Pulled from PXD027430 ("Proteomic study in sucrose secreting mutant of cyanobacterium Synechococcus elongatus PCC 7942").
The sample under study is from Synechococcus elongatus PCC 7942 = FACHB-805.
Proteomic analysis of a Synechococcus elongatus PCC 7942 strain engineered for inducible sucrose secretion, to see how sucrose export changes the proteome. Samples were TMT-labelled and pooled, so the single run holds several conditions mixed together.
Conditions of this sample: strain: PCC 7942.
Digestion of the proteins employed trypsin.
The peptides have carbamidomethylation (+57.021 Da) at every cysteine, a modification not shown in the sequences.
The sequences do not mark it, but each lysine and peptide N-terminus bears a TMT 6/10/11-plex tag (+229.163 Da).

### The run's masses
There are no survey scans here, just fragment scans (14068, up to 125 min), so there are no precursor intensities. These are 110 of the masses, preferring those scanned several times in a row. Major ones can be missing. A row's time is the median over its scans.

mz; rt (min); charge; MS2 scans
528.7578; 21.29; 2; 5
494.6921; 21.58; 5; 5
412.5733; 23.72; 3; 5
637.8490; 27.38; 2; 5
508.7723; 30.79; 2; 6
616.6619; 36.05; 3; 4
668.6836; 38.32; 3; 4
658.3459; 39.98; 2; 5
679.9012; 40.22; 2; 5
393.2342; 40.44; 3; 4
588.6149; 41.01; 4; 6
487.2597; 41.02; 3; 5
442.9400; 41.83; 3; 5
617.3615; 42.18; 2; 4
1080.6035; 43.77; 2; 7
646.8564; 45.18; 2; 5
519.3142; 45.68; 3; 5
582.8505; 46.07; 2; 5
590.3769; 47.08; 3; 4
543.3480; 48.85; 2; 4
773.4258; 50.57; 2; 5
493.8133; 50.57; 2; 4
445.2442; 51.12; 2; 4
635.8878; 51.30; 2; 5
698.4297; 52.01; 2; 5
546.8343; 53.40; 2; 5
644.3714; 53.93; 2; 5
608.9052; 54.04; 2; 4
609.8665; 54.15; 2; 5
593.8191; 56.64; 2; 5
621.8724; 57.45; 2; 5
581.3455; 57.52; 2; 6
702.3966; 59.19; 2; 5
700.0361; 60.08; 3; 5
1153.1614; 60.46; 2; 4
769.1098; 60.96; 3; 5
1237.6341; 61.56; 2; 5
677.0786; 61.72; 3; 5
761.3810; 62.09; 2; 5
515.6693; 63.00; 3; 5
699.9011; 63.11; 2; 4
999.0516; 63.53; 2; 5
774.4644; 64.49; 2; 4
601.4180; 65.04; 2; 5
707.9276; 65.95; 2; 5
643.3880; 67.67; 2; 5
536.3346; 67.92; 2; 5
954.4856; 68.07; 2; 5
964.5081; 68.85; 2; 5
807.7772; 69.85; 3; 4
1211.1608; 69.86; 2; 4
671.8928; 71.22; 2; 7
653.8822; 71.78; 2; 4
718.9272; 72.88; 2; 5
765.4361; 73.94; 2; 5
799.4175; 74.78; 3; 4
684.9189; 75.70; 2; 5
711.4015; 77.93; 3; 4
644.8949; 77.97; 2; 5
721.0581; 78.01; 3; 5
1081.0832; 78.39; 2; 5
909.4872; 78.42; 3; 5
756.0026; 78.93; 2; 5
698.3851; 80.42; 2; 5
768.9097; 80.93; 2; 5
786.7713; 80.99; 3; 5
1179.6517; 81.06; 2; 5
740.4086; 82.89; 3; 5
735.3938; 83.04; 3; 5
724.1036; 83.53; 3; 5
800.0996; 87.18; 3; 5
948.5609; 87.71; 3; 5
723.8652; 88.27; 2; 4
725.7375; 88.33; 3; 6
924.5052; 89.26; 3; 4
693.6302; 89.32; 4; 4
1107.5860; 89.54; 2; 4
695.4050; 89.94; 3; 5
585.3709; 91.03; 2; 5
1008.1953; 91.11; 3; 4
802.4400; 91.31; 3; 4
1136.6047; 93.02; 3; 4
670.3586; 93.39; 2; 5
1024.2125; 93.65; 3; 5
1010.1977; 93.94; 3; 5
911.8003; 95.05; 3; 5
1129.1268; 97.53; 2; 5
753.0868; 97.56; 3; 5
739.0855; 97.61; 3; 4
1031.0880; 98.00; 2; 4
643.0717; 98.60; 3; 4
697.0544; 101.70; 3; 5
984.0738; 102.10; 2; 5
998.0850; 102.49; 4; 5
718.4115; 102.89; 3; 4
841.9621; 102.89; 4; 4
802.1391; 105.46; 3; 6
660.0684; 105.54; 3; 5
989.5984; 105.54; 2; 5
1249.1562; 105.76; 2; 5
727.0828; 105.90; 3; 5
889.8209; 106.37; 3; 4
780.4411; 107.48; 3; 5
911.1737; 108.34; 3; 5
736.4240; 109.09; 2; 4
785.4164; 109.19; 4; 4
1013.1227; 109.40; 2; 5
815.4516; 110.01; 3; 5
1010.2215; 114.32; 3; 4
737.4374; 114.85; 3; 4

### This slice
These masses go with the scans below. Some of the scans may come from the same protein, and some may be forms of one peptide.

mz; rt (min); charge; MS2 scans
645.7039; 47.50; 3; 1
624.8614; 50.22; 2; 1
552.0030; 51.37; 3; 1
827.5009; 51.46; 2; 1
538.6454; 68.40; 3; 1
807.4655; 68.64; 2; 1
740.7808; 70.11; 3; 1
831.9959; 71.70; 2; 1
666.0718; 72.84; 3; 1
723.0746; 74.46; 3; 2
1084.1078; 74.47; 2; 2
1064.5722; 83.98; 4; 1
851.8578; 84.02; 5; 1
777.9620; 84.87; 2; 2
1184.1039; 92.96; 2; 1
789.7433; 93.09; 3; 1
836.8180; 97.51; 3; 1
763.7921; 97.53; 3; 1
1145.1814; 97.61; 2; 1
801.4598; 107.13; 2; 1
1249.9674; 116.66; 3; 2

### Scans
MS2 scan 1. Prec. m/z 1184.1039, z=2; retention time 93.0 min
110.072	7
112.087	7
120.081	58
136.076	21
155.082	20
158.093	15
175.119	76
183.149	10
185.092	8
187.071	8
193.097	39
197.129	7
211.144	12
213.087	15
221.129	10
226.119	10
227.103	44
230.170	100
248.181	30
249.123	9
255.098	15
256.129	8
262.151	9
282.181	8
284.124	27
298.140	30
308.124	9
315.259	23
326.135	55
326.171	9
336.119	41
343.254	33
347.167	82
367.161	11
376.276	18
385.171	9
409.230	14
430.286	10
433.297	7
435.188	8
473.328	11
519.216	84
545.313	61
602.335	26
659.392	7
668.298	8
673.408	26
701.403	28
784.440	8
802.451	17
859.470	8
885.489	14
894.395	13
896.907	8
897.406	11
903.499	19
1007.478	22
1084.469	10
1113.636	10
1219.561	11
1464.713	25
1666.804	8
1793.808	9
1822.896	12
Fragment assignments:
R-NH3 immonium	112.087
F immonium	120.081
y1-NH3	158.093
y1	175.119
internal PL-CO	183.149
internal PL	211.144
intact tag	230.170
internal PLA	282.181
a1	315.259
b1	343.254
y3	347.167
b2	430.286
y5	519.216
b3	545.313
b4	602.335
a5	673.408
b5	701.403
b6-H2O	784.440
b6	802.451
b7-H2O	885.489
b7	903.499
y10	1084.469
b9	1113.636
y14	1464.713
y16	1666.804
y18	1822.896
Proposed peptides:
* LSDGVTTPLAVGFVFDGDGDR [near certain, 99%]
From: Phosphoglucomutase (Synpcc7942_1268, Q31NS1)

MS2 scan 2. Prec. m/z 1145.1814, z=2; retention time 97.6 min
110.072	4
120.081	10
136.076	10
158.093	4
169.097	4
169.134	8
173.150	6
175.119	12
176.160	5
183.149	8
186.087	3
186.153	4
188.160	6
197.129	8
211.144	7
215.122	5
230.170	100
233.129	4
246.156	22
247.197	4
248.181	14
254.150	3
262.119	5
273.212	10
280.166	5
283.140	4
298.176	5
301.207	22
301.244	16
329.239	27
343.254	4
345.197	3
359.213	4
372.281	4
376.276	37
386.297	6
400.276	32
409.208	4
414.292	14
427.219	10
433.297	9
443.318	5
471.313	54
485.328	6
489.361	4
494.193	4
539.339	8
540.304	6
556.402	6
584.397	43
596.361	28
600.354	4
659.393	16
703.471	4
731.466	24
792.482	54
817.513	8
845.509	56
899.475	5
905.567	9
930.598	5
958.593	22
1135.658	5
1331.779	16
Fragment assignments:
F immonium	120.081
Y immonium	136.076
internal PV-CO	169.134
internal IP-CO	183.149
internal PV	197.129
internal IP	211.144
intact tag	230.170
internal PVG	254.150
internal FN	262.119
internal PVT-H2O	280.166
internal PVT	298.176
a1	301.244
b1	329.239
a2	372.281
y1	376.276
b2	400.276
internal PVTE	427.219
a3	443.318
b3	471.313
y2	539.339
internal PVTEL	540.304
a4	556.402
b4	584.397
y3	596.361
a5	703.471
b5	731.466
y5	792.482
a6	817.513
b6	845.509
y6	905.567
a7	930.598
b7	958.593
y8	1135.658
y10	1331.779
Proposed peptides:
* VAALFNIPVTELPVGYK [near certain, 99%]
From: Phosphoglucomutase (Synpcc7942_1268, Q31NS1)

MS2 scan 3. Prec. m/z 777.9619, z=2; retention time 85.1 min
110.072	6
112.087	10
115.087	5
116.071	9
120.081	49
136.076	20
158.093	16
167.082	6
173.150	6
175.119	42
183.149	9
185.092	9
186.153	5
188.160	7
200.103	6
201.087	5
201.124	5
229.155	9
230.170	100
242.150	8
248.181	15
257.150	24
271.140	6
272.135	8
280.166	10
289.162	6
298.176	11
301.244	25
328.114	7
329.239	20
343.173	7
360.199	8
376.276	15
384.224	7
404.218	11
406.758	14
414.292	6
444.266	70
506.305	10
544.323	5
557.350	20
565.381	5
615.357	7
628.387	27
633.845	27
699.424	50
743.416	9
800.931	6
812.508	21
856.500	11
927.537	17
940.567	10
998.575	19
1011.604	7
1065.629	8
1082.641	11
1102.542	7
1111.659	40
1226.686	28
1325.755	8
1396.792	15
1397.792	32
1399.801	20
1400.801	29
Fragment assignments:
R-NH3 immonium	112.087
y1-NH3	158.093
y1	175.119
internal QA	200.103
intact tag	230.170
internal IQ	242.150
internal QAA	271.140
y3-NH3	272.135
y3	289.162
a1	301.244
b1	329.239
y4-NH3	343.173
y4	360.199
internal AAIQ	384.224
b2	444.266
y6	544.323
b3	557.350
y7	615.357
b4	628.387
b5	699.424
y8	743.416
b6	812.508
y9	856.500
y10	927.537
b7	940.567
y11	998.575
b8	1011.604
b9	1082.641
y12	1111.659
y13	1226.686
Proposed peptides:
* VDLAAIQAAIAGGR [near certain, 99%]
From: Phosphoglucomutase (Synpcc7942_1268, Q31NS1)

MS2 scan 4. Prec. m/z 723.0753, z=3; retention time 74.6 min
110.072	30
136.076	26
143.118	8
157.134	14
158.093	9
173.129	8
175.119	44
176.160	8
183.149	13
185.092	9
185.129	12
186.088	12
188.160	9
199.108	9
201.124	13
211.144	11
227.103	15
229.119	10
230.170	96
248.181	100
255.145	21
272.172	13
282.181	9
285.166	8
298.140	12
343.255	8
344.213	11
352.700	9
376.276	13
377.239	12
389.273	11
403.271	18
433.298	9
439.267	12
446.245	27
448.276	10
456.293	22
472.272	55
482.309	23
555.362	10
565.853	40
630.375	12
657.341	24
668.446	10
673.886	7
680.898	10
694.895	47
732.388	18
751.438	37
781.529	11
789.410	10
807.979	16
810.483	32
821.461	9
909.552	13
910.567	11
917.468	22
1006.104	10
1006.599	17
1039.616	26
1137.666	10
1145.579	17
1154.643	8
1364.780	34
Fragment assignments:
Y immonium	136.076
y1-NH3	158.093
y1	175.119
intact tag	230.170
y2-NH3	255.145
y2	272.172
b1	344.213
b2	472.272
y4	482.309
y12-H2O++	680.898
b4	732.388
b5	789.410
y7	810.483
y8	909.552
b6	917.468
y10	1137.666
b8	1145.579
Proposed peptides:
* NQPYGQIDLVSIQPLPR [near certain, 99%]
From: DUF4330 domain-containing protein (Synpcc7942_1932, Q31LV7)
Further peaks fit a co-eluting peptide: FAKPLDEELIVPLAR, charge 3, m/z 723.77; its peaks: b2 448.276, y4 456.293, y5 555.362, y6 668.446, y7 781.529, y8 910.567, y9 1039.616, y10 1154.643, y12 1364.780

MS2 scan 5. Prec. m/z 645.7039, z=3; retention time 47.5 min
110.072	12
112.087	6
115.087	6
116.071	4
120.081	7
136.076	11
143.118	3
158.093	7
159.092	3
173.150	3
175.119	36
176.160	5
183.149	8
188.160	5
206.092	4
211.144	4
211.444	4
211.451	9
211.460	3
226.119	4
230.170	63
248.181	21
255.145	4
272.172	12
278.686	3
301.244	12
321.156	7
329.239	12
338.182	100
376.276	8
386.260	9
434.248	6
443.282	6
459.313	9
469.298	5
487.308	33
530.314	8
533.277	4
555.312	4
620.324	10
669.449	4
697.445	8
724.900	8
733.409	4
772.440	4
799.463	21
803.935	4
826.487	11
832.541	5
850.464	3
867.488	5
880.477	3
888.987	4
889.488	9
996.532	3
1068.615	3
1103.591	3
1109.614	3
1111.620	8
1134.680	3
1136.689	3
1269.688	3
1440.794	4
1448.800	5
Fragment assignments:
R-NH3 immonium	112.087
Y immonium	136.076
y1-NH3	158.093
y1	175.119
internal PI-CO	183.149
internal PI	211.144
intact tag	230.170
a1	301.244
y2-NH3	321.156
b1	329.239
y2	338.182
b2	386.260
y5++	434.248
a3	459.313
b3-H2O	469.298
b3	487.308
internal GKD	530.314
y7++	555.312
a5	669.449
b5	697.445
y10++	724.900
b11++	799.463
y12++	803.935
b6	826.487
y5-NH3	850.464
y5	867.488
y6	996.532
b8	1068.615
y7	1109.614
y10	1448.800
Proposed peptides:
* VGTPIELEGKDYR [near certain, 99%]
From: DUF4330 domain-containing protein (Synpcc7942_1932, Q31LV7)

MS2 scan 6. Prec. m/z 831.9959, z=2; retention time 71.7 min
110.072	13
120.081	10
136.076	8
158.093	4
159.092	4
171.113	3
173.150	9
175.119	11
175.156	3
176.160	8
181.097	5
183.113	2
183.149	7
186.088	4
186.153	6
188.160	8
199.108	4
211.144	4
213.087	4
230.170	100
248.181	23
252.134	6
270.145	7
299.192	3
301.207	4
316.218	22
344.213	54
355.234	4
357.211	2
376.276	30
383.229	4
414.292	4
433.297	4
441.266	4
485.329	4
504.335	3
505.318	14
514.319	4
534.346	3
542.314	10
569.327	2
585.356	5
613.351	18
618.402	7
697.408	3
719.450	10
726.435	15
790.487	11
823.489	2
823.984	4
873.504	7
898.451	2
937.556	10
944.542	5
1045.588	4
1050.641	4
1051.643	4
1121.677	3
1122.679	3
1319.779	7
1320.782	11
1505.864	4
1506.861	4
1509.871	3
Fragment assignments:
F immonium	120.081
internal PT-CO	171.113
internal PT-H2O	181.097
internal PT	199.108
intact tag	230.170
internal PTA-H2O	252.134
internal PTA	270.145
a1	316.218
b1	344.213
y1	376.276
internal PTAL	383.229
b2	441.266
y2	505.318
a3	514.319
b3	542.314
a4	585.356
b4	613.351
y3	618.402
y4	719.450
b5	726.435
y5	790.487
prec-NH3++	823.489
prec-NH3++ isotope	823.984
b6	873.504
y6	937.556
b7	944.542
b8	1045.588
y7	1050.641
y7 isotope	1051.643
y8	1121.677
y8 isotope	1122.679
y10	1319.779
y10 isotope	1320.782
Proposed peptides:
* NPTALFATIEK [near certain, 99%]
From: DUF4330 domain-containing protein (Synpcc7942_1932, Q31LV7)

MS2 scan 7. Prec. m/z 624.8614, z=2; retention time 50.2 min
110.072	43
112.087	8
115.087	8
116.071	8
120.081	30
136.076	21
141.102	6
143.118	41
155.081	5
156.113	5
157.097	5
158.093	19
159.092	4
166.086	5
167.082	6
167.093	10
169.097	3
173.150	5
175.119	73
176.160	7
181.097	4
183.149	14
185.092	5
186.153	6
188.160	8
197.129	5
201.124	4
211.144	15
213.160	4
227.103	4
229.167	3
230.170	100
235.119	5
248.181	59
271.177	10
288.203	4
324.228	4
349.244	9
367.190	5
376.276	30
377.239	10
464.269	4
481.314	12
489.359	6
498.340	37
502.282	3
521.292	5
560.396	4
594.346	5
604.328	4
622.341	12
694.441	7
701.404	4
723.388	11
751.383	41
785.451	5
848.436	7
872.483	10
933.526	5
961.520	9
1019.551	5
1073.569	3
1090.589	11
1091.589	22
Fragment assignments:
R-NH3 immonium	112.087
F immonium	120.081
y1-NH3	158.093
y1	175.119
intact tag	230.170
y2-NH3	271.177
y2	288.203
internal PLL	324.228
a1	349.244
b1	377.239
b2	464.269
y4-NH3	481.314
y4	498.340
b3	521.292
a4	594.346
b4-H2O	604.328
b4	622.341
a5	723.388
b5	751.383
y7	785.451
b6	848.436
y8	872.483
a7	933.526
b7	961.520
Proposed peptides:
* FSGTEPLLR [near certain, 99%]
From: Phosphoglucomutase (Synpcc7942_1268, Q31NS1)

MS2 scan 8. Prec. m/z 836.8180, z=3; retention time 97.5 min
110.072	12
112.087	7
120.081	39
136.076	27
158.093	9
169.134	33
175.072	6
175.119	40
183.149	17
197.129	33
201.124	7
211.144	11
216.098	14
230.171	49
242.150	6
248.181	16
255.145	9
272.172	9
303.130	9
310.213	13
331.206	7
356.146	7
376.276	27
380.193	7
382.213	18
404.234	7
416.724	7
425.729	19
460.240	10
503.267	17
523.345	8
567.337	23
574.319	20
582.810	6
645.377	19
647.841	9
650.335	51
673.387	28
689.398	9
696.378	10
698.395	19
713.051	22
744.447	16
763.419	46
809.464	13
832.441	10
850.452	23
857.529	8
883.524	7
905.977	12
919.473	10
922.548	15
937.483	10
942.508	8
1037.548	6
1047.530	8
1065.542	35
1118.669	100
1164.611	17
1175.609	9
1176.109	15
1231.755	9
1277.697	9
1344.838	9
Fragment assignments:
H immonium	110.072
R-NH3 immonium	112.087
F immonium	120.081
y1-NH3	158.093
internal PV-CO	169.134
internal SS	175.072
y1	175.119
internal IP-CO	183.149
internal PV	197.129
internal LS	201.124
internal IP	211.144
internal SQ	216.098
intact tag	230.171
internal SSQ	303.130
internal IPV	310.213
internal IEH	380.193
b3	503.267
y5	567.337
b4	650.335
internal PVLIEH	689.398
y6	696.378
b5	763.419
y7	809.464
b6-H2O	832.441
b6	850.452
b7-H2O	919.473
y8	922.548
b7	937.483
a8	1037.548
b8-H2O	1047.530
b8	1065.542
y10	1118.669
b9	1164.611
y11	1231.755
b10	1277.697
y12	1344.838
Proposed peptides:
* SGEFLSSQVLIPVLIEHLAAR [near certain, 99%]
From: Phosphoglucomutase (Synpcc7942_1268, Q31NS1)

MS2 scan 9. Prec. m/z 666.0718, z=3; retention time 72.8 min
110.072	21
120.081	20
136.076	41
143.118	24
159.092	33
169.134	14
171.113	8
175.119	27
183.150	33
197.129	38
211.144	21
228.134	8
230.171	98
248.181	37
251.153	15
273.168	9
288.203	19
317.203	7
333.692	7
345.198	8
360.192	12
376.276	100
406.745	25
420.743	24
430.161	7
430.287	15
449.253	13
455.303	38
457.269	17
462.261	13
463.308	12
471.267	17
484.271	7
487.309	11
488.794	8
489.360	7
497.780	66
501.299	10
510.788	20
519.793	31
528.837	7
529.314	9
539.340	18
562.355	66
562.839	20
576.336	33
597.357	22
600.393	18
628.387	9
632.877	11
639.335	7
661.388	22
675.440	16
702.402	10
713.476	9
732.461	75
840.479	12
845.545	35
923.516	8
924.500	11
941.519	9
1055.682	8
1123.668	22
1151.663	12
Fragment assignments:
internal IG-CO	143.118
W immonium	159.092
internal IG	171.113
internal LP-CO	183.150
internal LP	211.144
intact tag	230.171
b2++	251.153
y2-NH3++	273.168
a1	317.203
b1	345.198
y1	376.276
b5++	420.743
b6-H2O++	462.261
b6++	471.267
b2-NH3	484.271
b2	501.299
b7-H2O++	510.788
b7++	519.793
y2	562.355
b8++	576.336
b3-NH3	597.357
b9++	632.877
b10++	661.388
y3	675.440
y4	732.461
b5	840.479
y5	845.545
b6-H2O	923.516
b6-NH3	924.500
b6	941.519
y7	1055.682
a8	1123.668
b8	1151.663
Proposed peptides:
* DRLPETPIIGLWK [near certain, 99%]
From: Putative N-acetylmannosamine-6-phosphate 2-epimerase (nanE, Q31KC5)

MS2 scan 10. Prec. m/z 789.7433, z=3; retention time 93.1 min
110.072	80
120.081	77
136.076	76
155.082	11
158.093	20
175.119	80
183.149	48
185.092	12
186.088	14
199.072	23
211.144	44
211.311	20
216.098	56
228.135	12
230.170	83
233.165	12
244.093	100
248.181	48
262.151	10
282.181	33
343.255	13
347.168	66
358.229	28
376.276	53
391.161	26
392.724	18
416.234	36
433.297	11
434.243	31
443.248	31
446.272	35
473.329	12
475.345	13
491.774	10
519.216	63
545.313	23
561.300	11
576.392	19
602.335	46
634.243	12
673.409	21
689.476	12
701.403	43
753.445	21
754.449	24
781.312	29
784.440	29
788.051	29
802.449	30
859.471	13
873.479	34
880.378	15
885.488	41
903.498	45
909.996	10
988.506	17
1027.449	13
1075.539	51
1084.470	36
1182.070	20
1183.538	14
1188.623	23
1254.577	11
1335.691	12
The same neutral mass as scan 1, at another charge and at about the same time. The peaks in common include scan 1's b4, b5, b6, b7, y1, y3, y5 and y10.
Fragment assignments:
F immonium	120.081
y1-NH3	158.093
y1	175.119
internal AVG	228.135
intact tag	230.170
internal PLA	282.181
b1	343.255
y3	347.168
y7++	391.161
y5	519.216
b3	545.313
b4	602.335
y6	634.243
a5	673.409
b5	701.403
y7	781.312
b6-H2O	784.440
b6	802.449
y8	880.378
b7-H2O	885.488
b7	903.498
y9	1027.449
y10	1084.470
y11	1183.538
y12	1254.577
Proposed peptides:
* LSDGVTTPLAVGFVFDGDGDR [near certain, 99%]
From: Phosphoglucomutase (Synpcc7942_1268, Q31NS1)

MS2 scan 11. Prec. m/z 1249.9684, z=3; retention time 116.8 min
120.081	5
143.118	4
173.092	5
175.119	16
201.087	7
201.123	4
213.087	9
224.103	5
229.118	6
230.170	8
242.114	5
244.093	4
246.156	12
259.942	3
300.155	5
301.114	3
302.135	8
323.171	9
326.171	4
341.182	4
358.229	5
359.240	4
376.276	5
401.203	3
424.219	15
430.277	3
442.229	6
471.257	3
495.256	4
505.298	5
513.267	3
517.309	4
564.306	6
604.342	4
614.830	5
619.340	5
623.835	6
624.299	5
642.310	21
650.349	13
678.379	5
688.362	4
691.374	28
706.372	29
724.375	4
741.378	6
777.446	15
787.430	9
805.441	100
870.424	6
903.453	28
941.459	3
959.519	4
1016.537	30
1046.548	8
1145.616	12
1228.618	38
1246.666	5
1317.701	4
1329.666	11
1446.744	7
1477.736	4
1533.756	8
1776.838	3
Fragment assignments:
F immonium	120.081
internal TA	173.092
y1	175.119
internal AE	201.087
internal VT	201.123
internal PD	213.087
internal PGS-H2O	224.103
internal EV	229.118
intact tag	230.170
internal PGS	242.114
internal DQ	244.093
y2	246.156
internal AEV	300.155
internal DQG	301.114
internal TAE	302.135
internal PDL	326.171
internal GSVP	341.182
b2	358.229
y3	359.240
internal VTAE	401.203
y4	430.277
internal PGSVT	442.229
b3	505.298
internal PGSVTA	513.267
y5	517.309
y6	604.342
b5	619.340
a6	678.379
b6-H2O	688.362
y7	691.374
b6	706.372
a7	777.446
b7-H2O	787.430
b7	805.441
y9	903.453
b9	959.519
y10	1016.537
b10	1046.548
b11	1145.616
y12	1228.618
b12	1246.666
b13	1317.701
y13	1329.666
b14	1446.744
y15	1533.756
y17	1776.838
Proposed peptides:
* GAFGGSVPGSVTAEVEALLDQGFTPDLPDSSSAIAR [near certain, 99%]
From: Phosphoglucomutase (Synpcc7942_1268, Q31NS1)

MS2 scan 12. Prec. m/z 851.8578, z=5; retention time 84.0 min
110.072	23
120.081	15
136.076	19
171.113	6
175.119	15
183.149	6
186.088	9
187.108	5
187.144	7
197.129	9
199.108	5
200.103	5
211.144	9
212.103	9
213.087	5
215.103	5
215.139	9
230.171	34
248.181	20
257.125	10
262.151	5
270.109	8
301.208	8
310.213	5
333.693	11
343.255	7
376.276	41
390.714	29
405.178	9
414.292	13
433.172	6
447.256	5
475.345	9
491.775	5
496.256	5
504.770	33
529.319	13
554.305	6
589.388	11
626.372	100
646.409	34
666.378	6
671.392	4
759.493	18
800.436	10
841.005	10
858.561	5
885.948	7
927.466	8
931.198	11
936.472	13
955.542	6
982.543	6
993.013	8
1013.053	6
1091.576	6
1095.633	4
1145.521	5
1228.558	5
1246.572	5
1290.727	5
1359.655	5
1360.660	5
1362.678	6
Fragment assignments:
Y immonium	136.076
internal LG	171.113
internal LP-CO	183.149
internal GQ	186.088
internal TI-CO	187.144
internal TI-H2O	197.129
internal PT	199.108
internal QA	200.103
internal LP	211.144
internal PD	213.087
internal TI	215.139
intact tag	230.171
internal AGQ	257.125
internal PDG	270.109
b1	301.208
y1	376.276
b2	414.292
internal PDGY	433.172
y2	475.345
y3	589.388
b4	626.372
y4	646.409
y5	759.493
y13-NH3++	800.436
y6	858.561
b14++	885.948
b15-H2O++	927.466
b15++	936.472
b16++	993.013
b18-NH3++	1091.576
y10	1290.727
Proposed peptides:
* ALPDPRPEQAYTSDTIITLAGQAQPTPDGYVLGNVK [very likely, 90%]
From: DUF4330 domain-containing protein (Synpcc7942_1932, Q31LV7)

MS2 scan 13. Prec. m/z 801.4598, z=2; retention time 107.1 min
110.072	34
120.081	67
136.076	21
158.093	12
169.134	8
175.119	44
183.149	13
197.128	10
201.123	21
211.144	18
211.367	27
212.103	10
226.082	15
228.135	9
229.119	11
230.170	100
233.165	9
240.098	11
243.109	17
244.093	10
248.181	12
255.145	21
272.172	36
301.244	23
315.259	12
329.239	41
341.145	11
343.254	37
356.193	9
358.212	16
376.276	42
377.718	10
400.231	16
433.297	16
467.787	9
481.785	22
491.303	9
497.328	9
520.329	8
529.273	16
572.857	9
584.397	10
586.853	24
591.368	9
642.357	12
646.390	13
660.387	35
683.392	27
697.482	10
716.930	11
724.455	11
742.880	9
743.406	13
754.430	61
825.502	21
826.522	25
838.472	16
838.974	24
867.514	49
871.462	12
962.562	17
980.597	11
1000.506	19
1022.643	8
Fragment assignments:
F immonium	120.081
internal PGG	212.103
internal GGE-H2O	226.082
intact tag	230.170
internal GGE	244.093
a1	315.259
internal PGGE	341.145
b1	343.254
internal INQ	356.193
b3	497.328
b5	683.392
b6	754.430
b7	867.514
b8	980.597
Proposed peptides:
* LPGGEALINQLFT [near certain, 99%]
From: PIN domain-containing protein (Synpcc7942_2147, Q31L92)
Further peaks fit a co-eluting peptide: VPALNTHPLFIQDLSDLVEQTLEQPR, charge 4, m/z 801.44; its peaks: y1 175.119, y2 272.172, y3 400.231, y4 529.273, y5 642.357, b5 724.455, y6 743.406, b6 825.502, y7 871.462, b7 962.562, y8 1000.506

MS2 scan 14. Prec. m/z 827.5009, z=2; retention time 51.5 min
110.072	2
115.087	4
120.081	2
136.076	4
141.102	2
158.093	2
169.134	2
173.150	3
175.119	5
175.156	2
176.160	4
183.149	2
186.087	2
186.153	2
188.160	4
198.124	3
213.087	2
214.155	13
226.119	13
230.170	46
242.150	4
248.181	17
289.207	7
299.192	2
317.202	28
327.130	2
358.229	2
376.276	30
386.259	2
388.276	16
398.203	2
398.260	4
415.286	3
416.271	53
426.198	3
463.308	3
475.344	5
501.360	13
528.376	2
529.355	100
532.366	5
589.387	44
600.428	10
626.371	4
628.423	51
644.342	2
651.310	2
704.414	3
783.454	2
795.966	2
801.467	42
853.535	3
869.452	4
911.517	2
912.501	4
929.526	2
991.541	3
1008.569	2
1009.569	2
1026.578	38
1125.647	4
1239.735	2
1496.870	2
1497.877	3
Fragment assignments:
internal PQ-CO	198.124
internal PD	213.087
internal PQ	226.119
intact tag	230.170
a1	289.207
b1	317.202
internal PDGG	327.130
y1	376.276
a2	388.276
b2-H2O	398.260
b2	416.271
internal PDGGV	426.198
y2	475.344
a3	501.360
b3	529.355
y3	532.366
y4	589.387
a4	600.428
b4	628.423
y5	704.414
y6-H2O	783.454
y6	801.467
b6	853.535
y7-H2O	911.517
y7-NH3	912.501
y7	929.526
y8-H2O	1008.569
y8-H2O isotope	1009.569
y8	1026.578
y9	1125.647
Proposed peptides:
* SVLVPQPDGGVK [near certain, 99%]
From: DUF4330 domain-containing protein (Synpcc7942_1932, Q31LV7)

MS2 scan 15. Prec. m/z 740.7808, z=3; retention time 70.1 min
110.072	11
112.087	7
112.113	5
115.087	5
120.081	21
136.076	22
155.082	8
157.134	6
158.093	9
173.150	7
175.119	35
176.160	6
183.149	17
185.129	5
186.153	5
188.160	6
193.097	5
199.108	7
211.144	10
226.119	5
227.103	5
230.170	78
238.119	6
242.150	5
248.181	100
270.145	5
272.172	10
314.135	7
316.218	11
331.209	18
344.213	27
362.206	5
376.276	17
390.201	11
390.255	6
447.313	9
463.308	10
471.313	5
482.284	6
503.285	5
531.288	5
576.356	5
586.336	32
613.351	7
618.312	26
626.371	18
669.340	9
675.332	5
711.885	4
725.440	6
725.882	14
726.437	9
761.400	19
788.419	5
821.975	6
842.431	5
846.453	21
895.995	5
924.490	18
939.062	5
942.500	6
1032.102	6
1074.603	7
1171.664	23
Against scan 6, this peptide measures about 557.34 Da heavier. Recurring here: scan 6's b1, b4, b5 and y1.
Fragment assignments:
F immonium	120.081
intact tag	230.170
a1	316.218
b1	344.213
y1	376.276
y2	447.313
y3	576.356
b4	613.351
b5	726.437
y13++	939.062
Proposed peptides:
* NPTALFATIEKEAK [very likely, 90%]
From: DUF4330 domain-containing protein (Synpcc7942_1932, Q31LV7)

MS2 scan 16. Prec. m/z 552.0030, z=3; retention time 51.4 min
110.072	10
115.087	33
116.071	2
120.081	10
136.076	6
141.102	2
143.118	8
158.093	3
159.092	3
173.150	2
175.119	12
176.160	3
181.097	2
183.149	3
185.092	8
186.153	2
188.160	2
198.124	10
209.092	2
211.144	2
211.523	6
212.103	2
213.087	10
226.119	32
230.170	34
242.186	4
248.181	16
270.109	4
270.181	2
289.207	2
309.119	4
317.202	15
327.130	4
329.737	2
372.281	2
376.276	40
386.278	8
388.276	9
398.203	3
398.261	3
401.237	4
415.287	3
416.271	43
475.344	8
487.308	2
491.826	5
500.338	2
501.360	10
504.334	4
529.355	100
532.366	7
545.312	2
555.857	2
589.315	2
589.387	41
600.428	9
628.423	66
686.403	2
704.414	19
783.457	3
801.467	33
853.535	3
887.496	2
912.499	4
Same neutral mass as scan 14, in a different charge state and at about the same time. Recurring here: that scan's b4, b6, y1, y2, y3, y4, y5 and y6.
Fragment assignments:
internal PD-CO	185.092
internal PQ-CO	198.124
internal PD	213.087
internal PQ	226.119
intact tag	230.170
internal PDG	270.109
a1	289.207
b1	317.202
internal PDGG	327.130
y1	376.276
a2	388.276
b2-H2O	398.261
y6++	401.237
b2	416.271
y2	475.344
a3	501.360
b3	529.355
y3	532.366
y4	589.387
a4	600.428
b4	628.423
y5-H2O	686.403
y5	704.414
y6-H2O	783.457
y6	801.467
b6	853.535
y7-NH3	912.499
Proposed peptides:
* SVLVPQPDGGVK [near certain, 99%]
From: DUF4330 domain-containing protein (Synpcc7942_1932, Q31LV7)

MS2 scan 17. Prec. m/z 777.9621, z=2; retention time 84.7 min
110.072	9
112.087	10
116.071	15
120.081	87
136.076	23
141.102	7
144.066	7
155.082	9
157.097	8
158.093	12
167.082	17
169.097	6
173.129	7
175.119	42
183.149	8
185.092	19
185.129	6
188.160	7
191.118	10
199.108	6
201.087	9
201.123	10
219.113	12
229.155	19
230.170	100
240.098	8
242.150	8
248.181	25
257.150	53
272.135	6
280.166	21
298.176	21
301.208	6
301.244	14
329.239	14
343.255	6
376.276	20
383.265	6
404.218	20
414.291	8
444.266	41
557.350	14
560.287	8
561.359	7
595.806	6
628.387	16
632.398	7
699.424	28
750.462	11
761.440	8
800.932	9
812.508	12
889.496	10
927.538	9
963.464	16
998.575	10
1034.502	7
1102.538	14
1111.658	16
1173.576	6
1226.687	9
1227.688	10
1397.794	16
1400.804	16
The same precursor as scan 3 and at about the same time. Recurring here: that scan's b4, b5, b6, y1, y10, y11, y12 and y13.
Fragment assignments:
R-NH3 immonium	112.087
y1-NH3	158.093
y1	175.119
intact tag	230.170
internal IAG	242.150
y3-NH3	272.135
a1	301.244
b1	329.239
b2	444.266
b3	557.350
b4	628.387
b5	699.424
b6	812.508
y10	927.538
y11	998.575
y12	1111.658
y13	1226.687
y13 isotope	1227.688
Proposed peptides:
* VDLAAIQAAIAGGR [near certain, 99%]
From: Phosphoglucomutase (Synpcc7942_1268, Q31NS1)

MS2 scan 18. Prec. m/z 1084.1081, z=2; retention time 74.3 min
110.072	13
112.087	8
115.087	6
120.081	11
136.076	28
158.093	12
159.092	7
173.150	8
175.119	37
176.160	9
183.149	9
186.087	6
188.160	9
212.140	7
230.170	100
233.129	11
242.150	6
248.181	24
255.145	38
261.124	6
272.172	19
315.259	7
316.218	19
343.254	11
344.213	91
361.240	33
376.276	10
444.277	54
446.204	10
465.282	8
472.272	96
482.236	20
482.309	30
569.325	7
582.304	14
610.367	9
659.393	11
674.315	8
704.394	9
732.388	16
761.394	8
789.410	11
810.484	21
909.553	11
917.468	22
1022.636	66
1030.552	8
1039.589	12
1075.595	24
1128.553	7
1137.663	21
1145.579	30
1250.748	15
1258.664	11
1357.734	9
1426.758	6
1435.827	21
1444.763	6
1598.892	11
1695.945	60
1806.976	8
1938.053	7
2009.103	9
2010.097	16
The same neutral mass as scan 4, at another charge and at about the same time. Recurring here: that scan's b6, b8, y1, y2, y4, y7, y8 and y10.
Fragment assignments:
R-NH3 immonium	112.087
Y immonium	136.076
y1-NH3	158.093
y1	175.119
internal GQ	186.087
intact tag	230.170
internal PY-CO	233.129
internal QI	242.150
y2-NH3	255.145
internal PY	261.124
y2	272.172
a1	316.218
b1	344.213
a2	444.277
internal QPYG	446.204
y4-NH3	465.282
b2	472.272
y4	482.309
b3	569.325
y5	610.367
internal PYGQID	674.315
a4	704.394
b4	732.388
b5	789.410
y7	810.484
y8	909.553
b6	917.468
y9	1022.636
b7	1030.552
prec-NH3++	1075.595
b8-NH3	1128.553
y10	1137.663
b8	1145.579
y11	1250.748
b9	1258.664
b10	1357.734
b11-H2O	1426.758
y13	1435.827
b11	1444.763
y14	1598.892
y15	1695.945
y16-NH3	1806.976
Proposed peptides:
* NQPYGQIDLVSIQPLPR [near certain, 99%]
From: DUF4330 domain-containing protein (Synpcc7942_1932, Q31LV7)

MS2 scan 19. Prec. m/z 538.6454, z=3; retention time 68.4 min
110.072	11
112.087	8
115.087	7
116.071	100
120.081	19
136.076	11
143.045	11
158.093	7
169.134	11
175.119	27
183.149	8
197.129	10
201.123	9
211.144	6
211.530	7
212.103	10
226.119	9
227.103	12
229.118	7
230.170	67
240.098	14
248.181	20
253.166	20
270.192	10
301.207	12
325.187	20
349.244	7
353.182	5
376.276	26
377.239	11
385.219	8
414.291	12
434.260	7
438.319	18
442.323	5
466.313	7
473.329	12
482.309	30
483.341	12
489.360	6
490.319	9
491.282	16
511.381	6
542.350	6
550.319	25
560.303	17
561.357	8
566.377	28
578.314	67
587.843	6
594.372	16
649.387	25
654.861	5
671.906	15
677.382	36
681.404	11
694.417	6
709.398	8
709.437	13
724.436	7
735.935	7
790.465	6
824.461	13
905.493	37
Fragment assignments:
R-NH3 immonium	112.087
y1	116.071
F immonium	120.081
y2-H2O	226.119
y2-NH3	227.103
intact tag	230.170
y3-H2O	325.187
a1	349.244
b1	377.239
internal DIR	385.219
b2	434.260
internal IRPV	466.313
b3	491.282
a4	550.319
b4-H2O	560.303
b4	578.314
b9++	587.843
a5	649.387
b5	677.382
y6	709.437
b6	790.465
y7	824.461
b7	905.493
Proposed peptides:
* FGGSVIDIRPVQP [near certain, 99%]
From: DUF4330 domain-containing protein (Synpcc7942_1932, Q31LV7)

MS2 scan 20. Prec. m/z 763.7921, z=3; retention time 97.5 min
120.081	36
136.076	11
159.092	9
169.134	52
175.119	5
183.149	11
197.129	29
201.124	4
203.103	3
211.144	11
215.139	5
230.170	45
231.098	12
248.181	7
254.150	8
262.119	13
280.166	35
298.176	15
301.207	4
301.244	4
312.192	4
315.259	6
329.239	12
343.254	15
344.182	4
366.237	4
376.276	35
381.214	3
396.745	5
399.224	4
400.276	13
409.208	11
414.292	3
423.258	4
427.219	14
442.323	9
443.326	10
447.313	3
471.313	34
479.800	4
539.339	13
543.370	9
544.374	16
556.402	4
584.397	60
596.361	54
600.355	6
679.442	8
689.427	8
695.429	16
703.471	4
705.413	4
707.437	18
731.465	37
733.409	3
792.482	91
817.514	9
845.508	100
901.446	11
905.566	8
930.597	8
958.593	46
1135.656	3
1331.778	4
The same neutral mass as scan 2, at another charge and at about the same time. Shared peaks include scan 2's b7, y1, y2, y3, y5, y6, y8 and y10.
Fragment assignments:
F immonium	120.081
Y immonium	136.076
internal PV-CO	169.134
internal IP-CO	183.149
internal PV	197.129
internal VT	201.124
internal TE-CO	203.103
internal IP	211.144
intact tag	230.170
internal TE	231.098
internal PVG	254.150
internal FN	262.119
internal PVT-H2O	280.166
internal PVT	298.176
a1	301.244
b1	329.239
internal TEL	344.182
y1	376.276
y5++	396.745
b2	400.276
internal PVTE	427.219
b3	471.313
y2	539.339
a4	556.402
b4	584.397
y3	596.361
y4	695.429
a5	703.471
b5	731.465
y5	792.482
a6	817.514
b6	845.508
y6	905.566
a7	930.597
b7	958.593
y8	1135.656
y10	1331.778
Proposed peptides:
* VAALFNIPVTELPVGYK [near certain, 99%]
From: Phosphoglucomutase (Synpcc7942_1268, Q31NS1)

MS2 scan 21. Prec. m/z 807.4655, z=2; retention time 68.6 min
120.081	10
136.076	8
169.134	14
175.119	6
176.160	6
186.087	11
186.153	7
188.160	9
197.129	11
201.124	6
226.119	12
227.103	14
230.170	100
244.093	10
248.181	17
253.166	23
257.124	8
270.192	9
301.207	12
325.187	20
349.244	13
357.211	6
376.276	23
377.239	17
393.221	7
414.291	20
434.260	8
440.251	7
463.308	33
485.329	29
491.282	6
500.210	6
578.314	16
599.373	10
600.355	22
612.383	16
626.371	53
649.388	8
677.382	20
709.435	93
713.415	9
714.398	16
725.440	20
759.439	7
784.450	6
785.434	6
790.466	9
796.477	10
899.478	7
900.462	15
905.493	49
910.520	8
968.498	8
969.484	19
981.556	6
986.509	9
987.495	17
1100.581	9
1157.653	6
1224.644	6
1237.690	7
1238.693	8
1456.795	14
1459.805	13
The same neutral mass as scan 19, in a different charge state and at about the same time. Shared peaks include that scan's b1, b2, b3, b4, b5, b6, b7 and y6.
Fragment assignments:
F immonium	120.081
y2-H2O	226.119
y2-NH3	227.103
intact tag	230.170
y3-H2O	325.187
a1	349.244
internal GSVI	357.211
b1	377.239
b2	434.260
y4	440.251
b3	491.282
b4	578.314
a5	649.388
b5	677.382
y6	709.435
b6	790.466
b7	905.493
b9-NH3	1157.653
y12	1237.690
y12 isotope	1238.693
Proposed peptides:
* FGGSVIDIRPVQP [near certain, 99%]
From: DUF4330 domain-containing protein (Synpcc7942_1932, Q31LV7)

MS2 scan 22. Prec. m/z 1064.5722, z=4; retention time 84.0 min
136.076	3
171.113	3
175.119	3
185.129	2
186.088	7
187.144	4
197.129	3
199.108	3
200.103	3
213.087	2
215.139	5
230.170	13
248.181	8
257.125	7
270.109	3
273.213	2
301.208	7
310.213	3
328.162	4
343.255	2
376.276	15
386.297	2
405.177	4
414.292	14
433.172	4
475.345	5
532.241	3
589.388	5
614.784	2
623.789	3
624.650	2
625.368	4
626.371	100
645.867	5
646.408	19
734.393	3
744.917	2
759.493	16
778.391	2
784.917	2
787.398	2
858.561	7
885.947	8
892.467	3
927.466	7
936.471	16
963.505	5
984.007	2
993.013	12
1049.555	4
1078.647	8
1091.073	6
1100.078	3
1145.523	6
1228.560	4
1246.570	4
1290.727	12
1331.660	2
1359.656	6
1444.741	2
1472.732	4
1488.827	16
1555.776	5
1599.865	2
The same neutral mass as scan 12, at another charge and at about the same time. The peaks in common include scan 12's b16++, y1, y2, y3, y4, y5, y6 and y10.
Fragment assignments:
Y immonium	136.076
internal LG	171.113
internal LA	185.129
internal GQ	186.088
internal TI-CO	187.144
internal TI-H2O	197.129
internal PT	199.108
internal QA	200.103
internal PD	213.087
internal TI	215.139
intact tag	230.170
internal AGQ	257.125
internal PDG	270.109
a1	273.213
b1	301.208
internal QAQ	328.162
y1	376.276
a2	386.297
b2	414.292
internal PDGY	433.172
y2	475.345
internal PDGYV	532.241
y3	589.388
b4	626.371
y10++	645.867
y4	646.408
b11++	734.393
y12++	744.917
y5	759.493
b12++	784.917
y6	858.561
b14++	885.947
b15-H2O++	927.466
b15++	936.471
b16-H2O++	984.007
b16++	993.013
b17++	1049.555
y8	1078.647
b18-H2O++	1091.073
b18++	1100.078
y10	1290.727
y12	1488.827
y13-NH3	1599.865
Proposed peptides:
* ALPDPRPEQAYTSDTIITLAGQAQPTPDGYVLGNVK [near certain, 99%]
From: DUF4330 domain-containing protein (Synpcc7942_1932, Q31LV7)

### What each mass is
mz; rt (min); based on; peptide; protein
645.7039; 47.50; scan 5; VGTPIELEGKDYR; DUF4330 domain-containing protein (Q31LV7)
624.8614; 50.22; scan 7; FSGTEPLLR; Phosphoglucomutase (Q31NS1)
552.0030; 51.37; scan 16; SVLVPQPDGGVK; DUF4330 domain-containing protein (Q31LV7)
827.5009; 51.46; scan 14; SVLVPQPDGGVK; DUF4330 domain-containing protein (Q31LV7)
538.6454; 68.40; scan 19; FGGSVIDIRPVQP; DUF4330 domain-containing protein (Q31LV7)
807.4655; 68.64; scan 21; FGGSVIDIRPVQP; DUF4330 domain-containing protein (Q31LV7)
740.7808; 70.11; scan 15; NPTALFATIEKEAK; DUF4330 domain-containing protein (Q31LV7)
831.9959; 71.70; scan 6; NPTALFATIEK; DUF4330 domain-containing protein (Q31LV7)
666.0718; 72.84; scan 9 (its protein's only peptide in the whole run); DRLPETPIIGLWK; nanE (rests on one peptide)
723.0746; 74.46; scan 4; NQPYGQIDLVSIQPLPR; DUF4330 domain-containing protein (Q31LV7)
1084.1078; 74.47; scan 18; NQPYGQIDLVSIQPLPR; DUF4330 domain-containing protein (Q31LV7)
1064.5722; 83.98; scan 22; ALPDPRPEQAYTSDTIITLAGQAQPTPDGYVLGNVK; DUF4330 domain-containing protein (Q31LV7)
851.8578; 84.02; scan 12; ALPDPRPEQAYTSDTIITLAGQAQPTPDGYVLGNVK; DUF4330 domain-containing protein (Q31LV7)
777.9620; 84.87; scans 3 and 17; VDLAAIQAAIAGGR; Phosphoglucomutase (Q31NS1)
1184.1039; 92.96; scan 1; LSDGVTTPLAVGFVFDGDGDR; Phosphoglucomutase (Q31NS1)
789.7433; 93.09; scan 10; LSDGVTTPLAVGFVFDGDGDR; Phosphoglucomutase (Q31NS1)
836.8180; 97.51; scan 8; SGEFLSSQVLIPVLIEHLAAR; Phosphoglucomutase (Q31NS1)
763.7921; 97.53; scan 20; VAALFNIPVTELPVGYK; Phosphoglucomutase (Q31NS1)
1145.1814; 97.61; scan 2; VAALFNIPVTELPVGYK; Phosphoglucomutase (Q31NS1)
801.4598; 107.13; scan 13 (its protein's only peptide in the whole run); LPGGEALINQLFT; PIN domain-containing protein (Q31L92) (rests on one peptide)
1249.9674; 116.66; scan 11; GAFGGSVPGSVTAEVEALLDQGFTPDLPDSSSAIAR; Phosphoglucomutase (Q31NS1)

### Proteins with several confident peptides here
- Scans 1, 2, 3, 7, 8, 10, 11, 17 and 20: 6 peptides of Phosphoglucomutase (Synpcc7942_1268, Q31NS1). These scans cover residues 128-163, 178-191, 245-265, 272-292, 312-328 and 451-459 of its 484 residues.
- Scans 4, 5, 6, 12, 14, 15, 16, 18, 19, 21 and 22: 7 peptides of DUF4330 domain-containing protein (Synpcc7942_1932, Q31LV7). These scans cover residues 65-78, 85-149 and 152-177 of its 177 residues.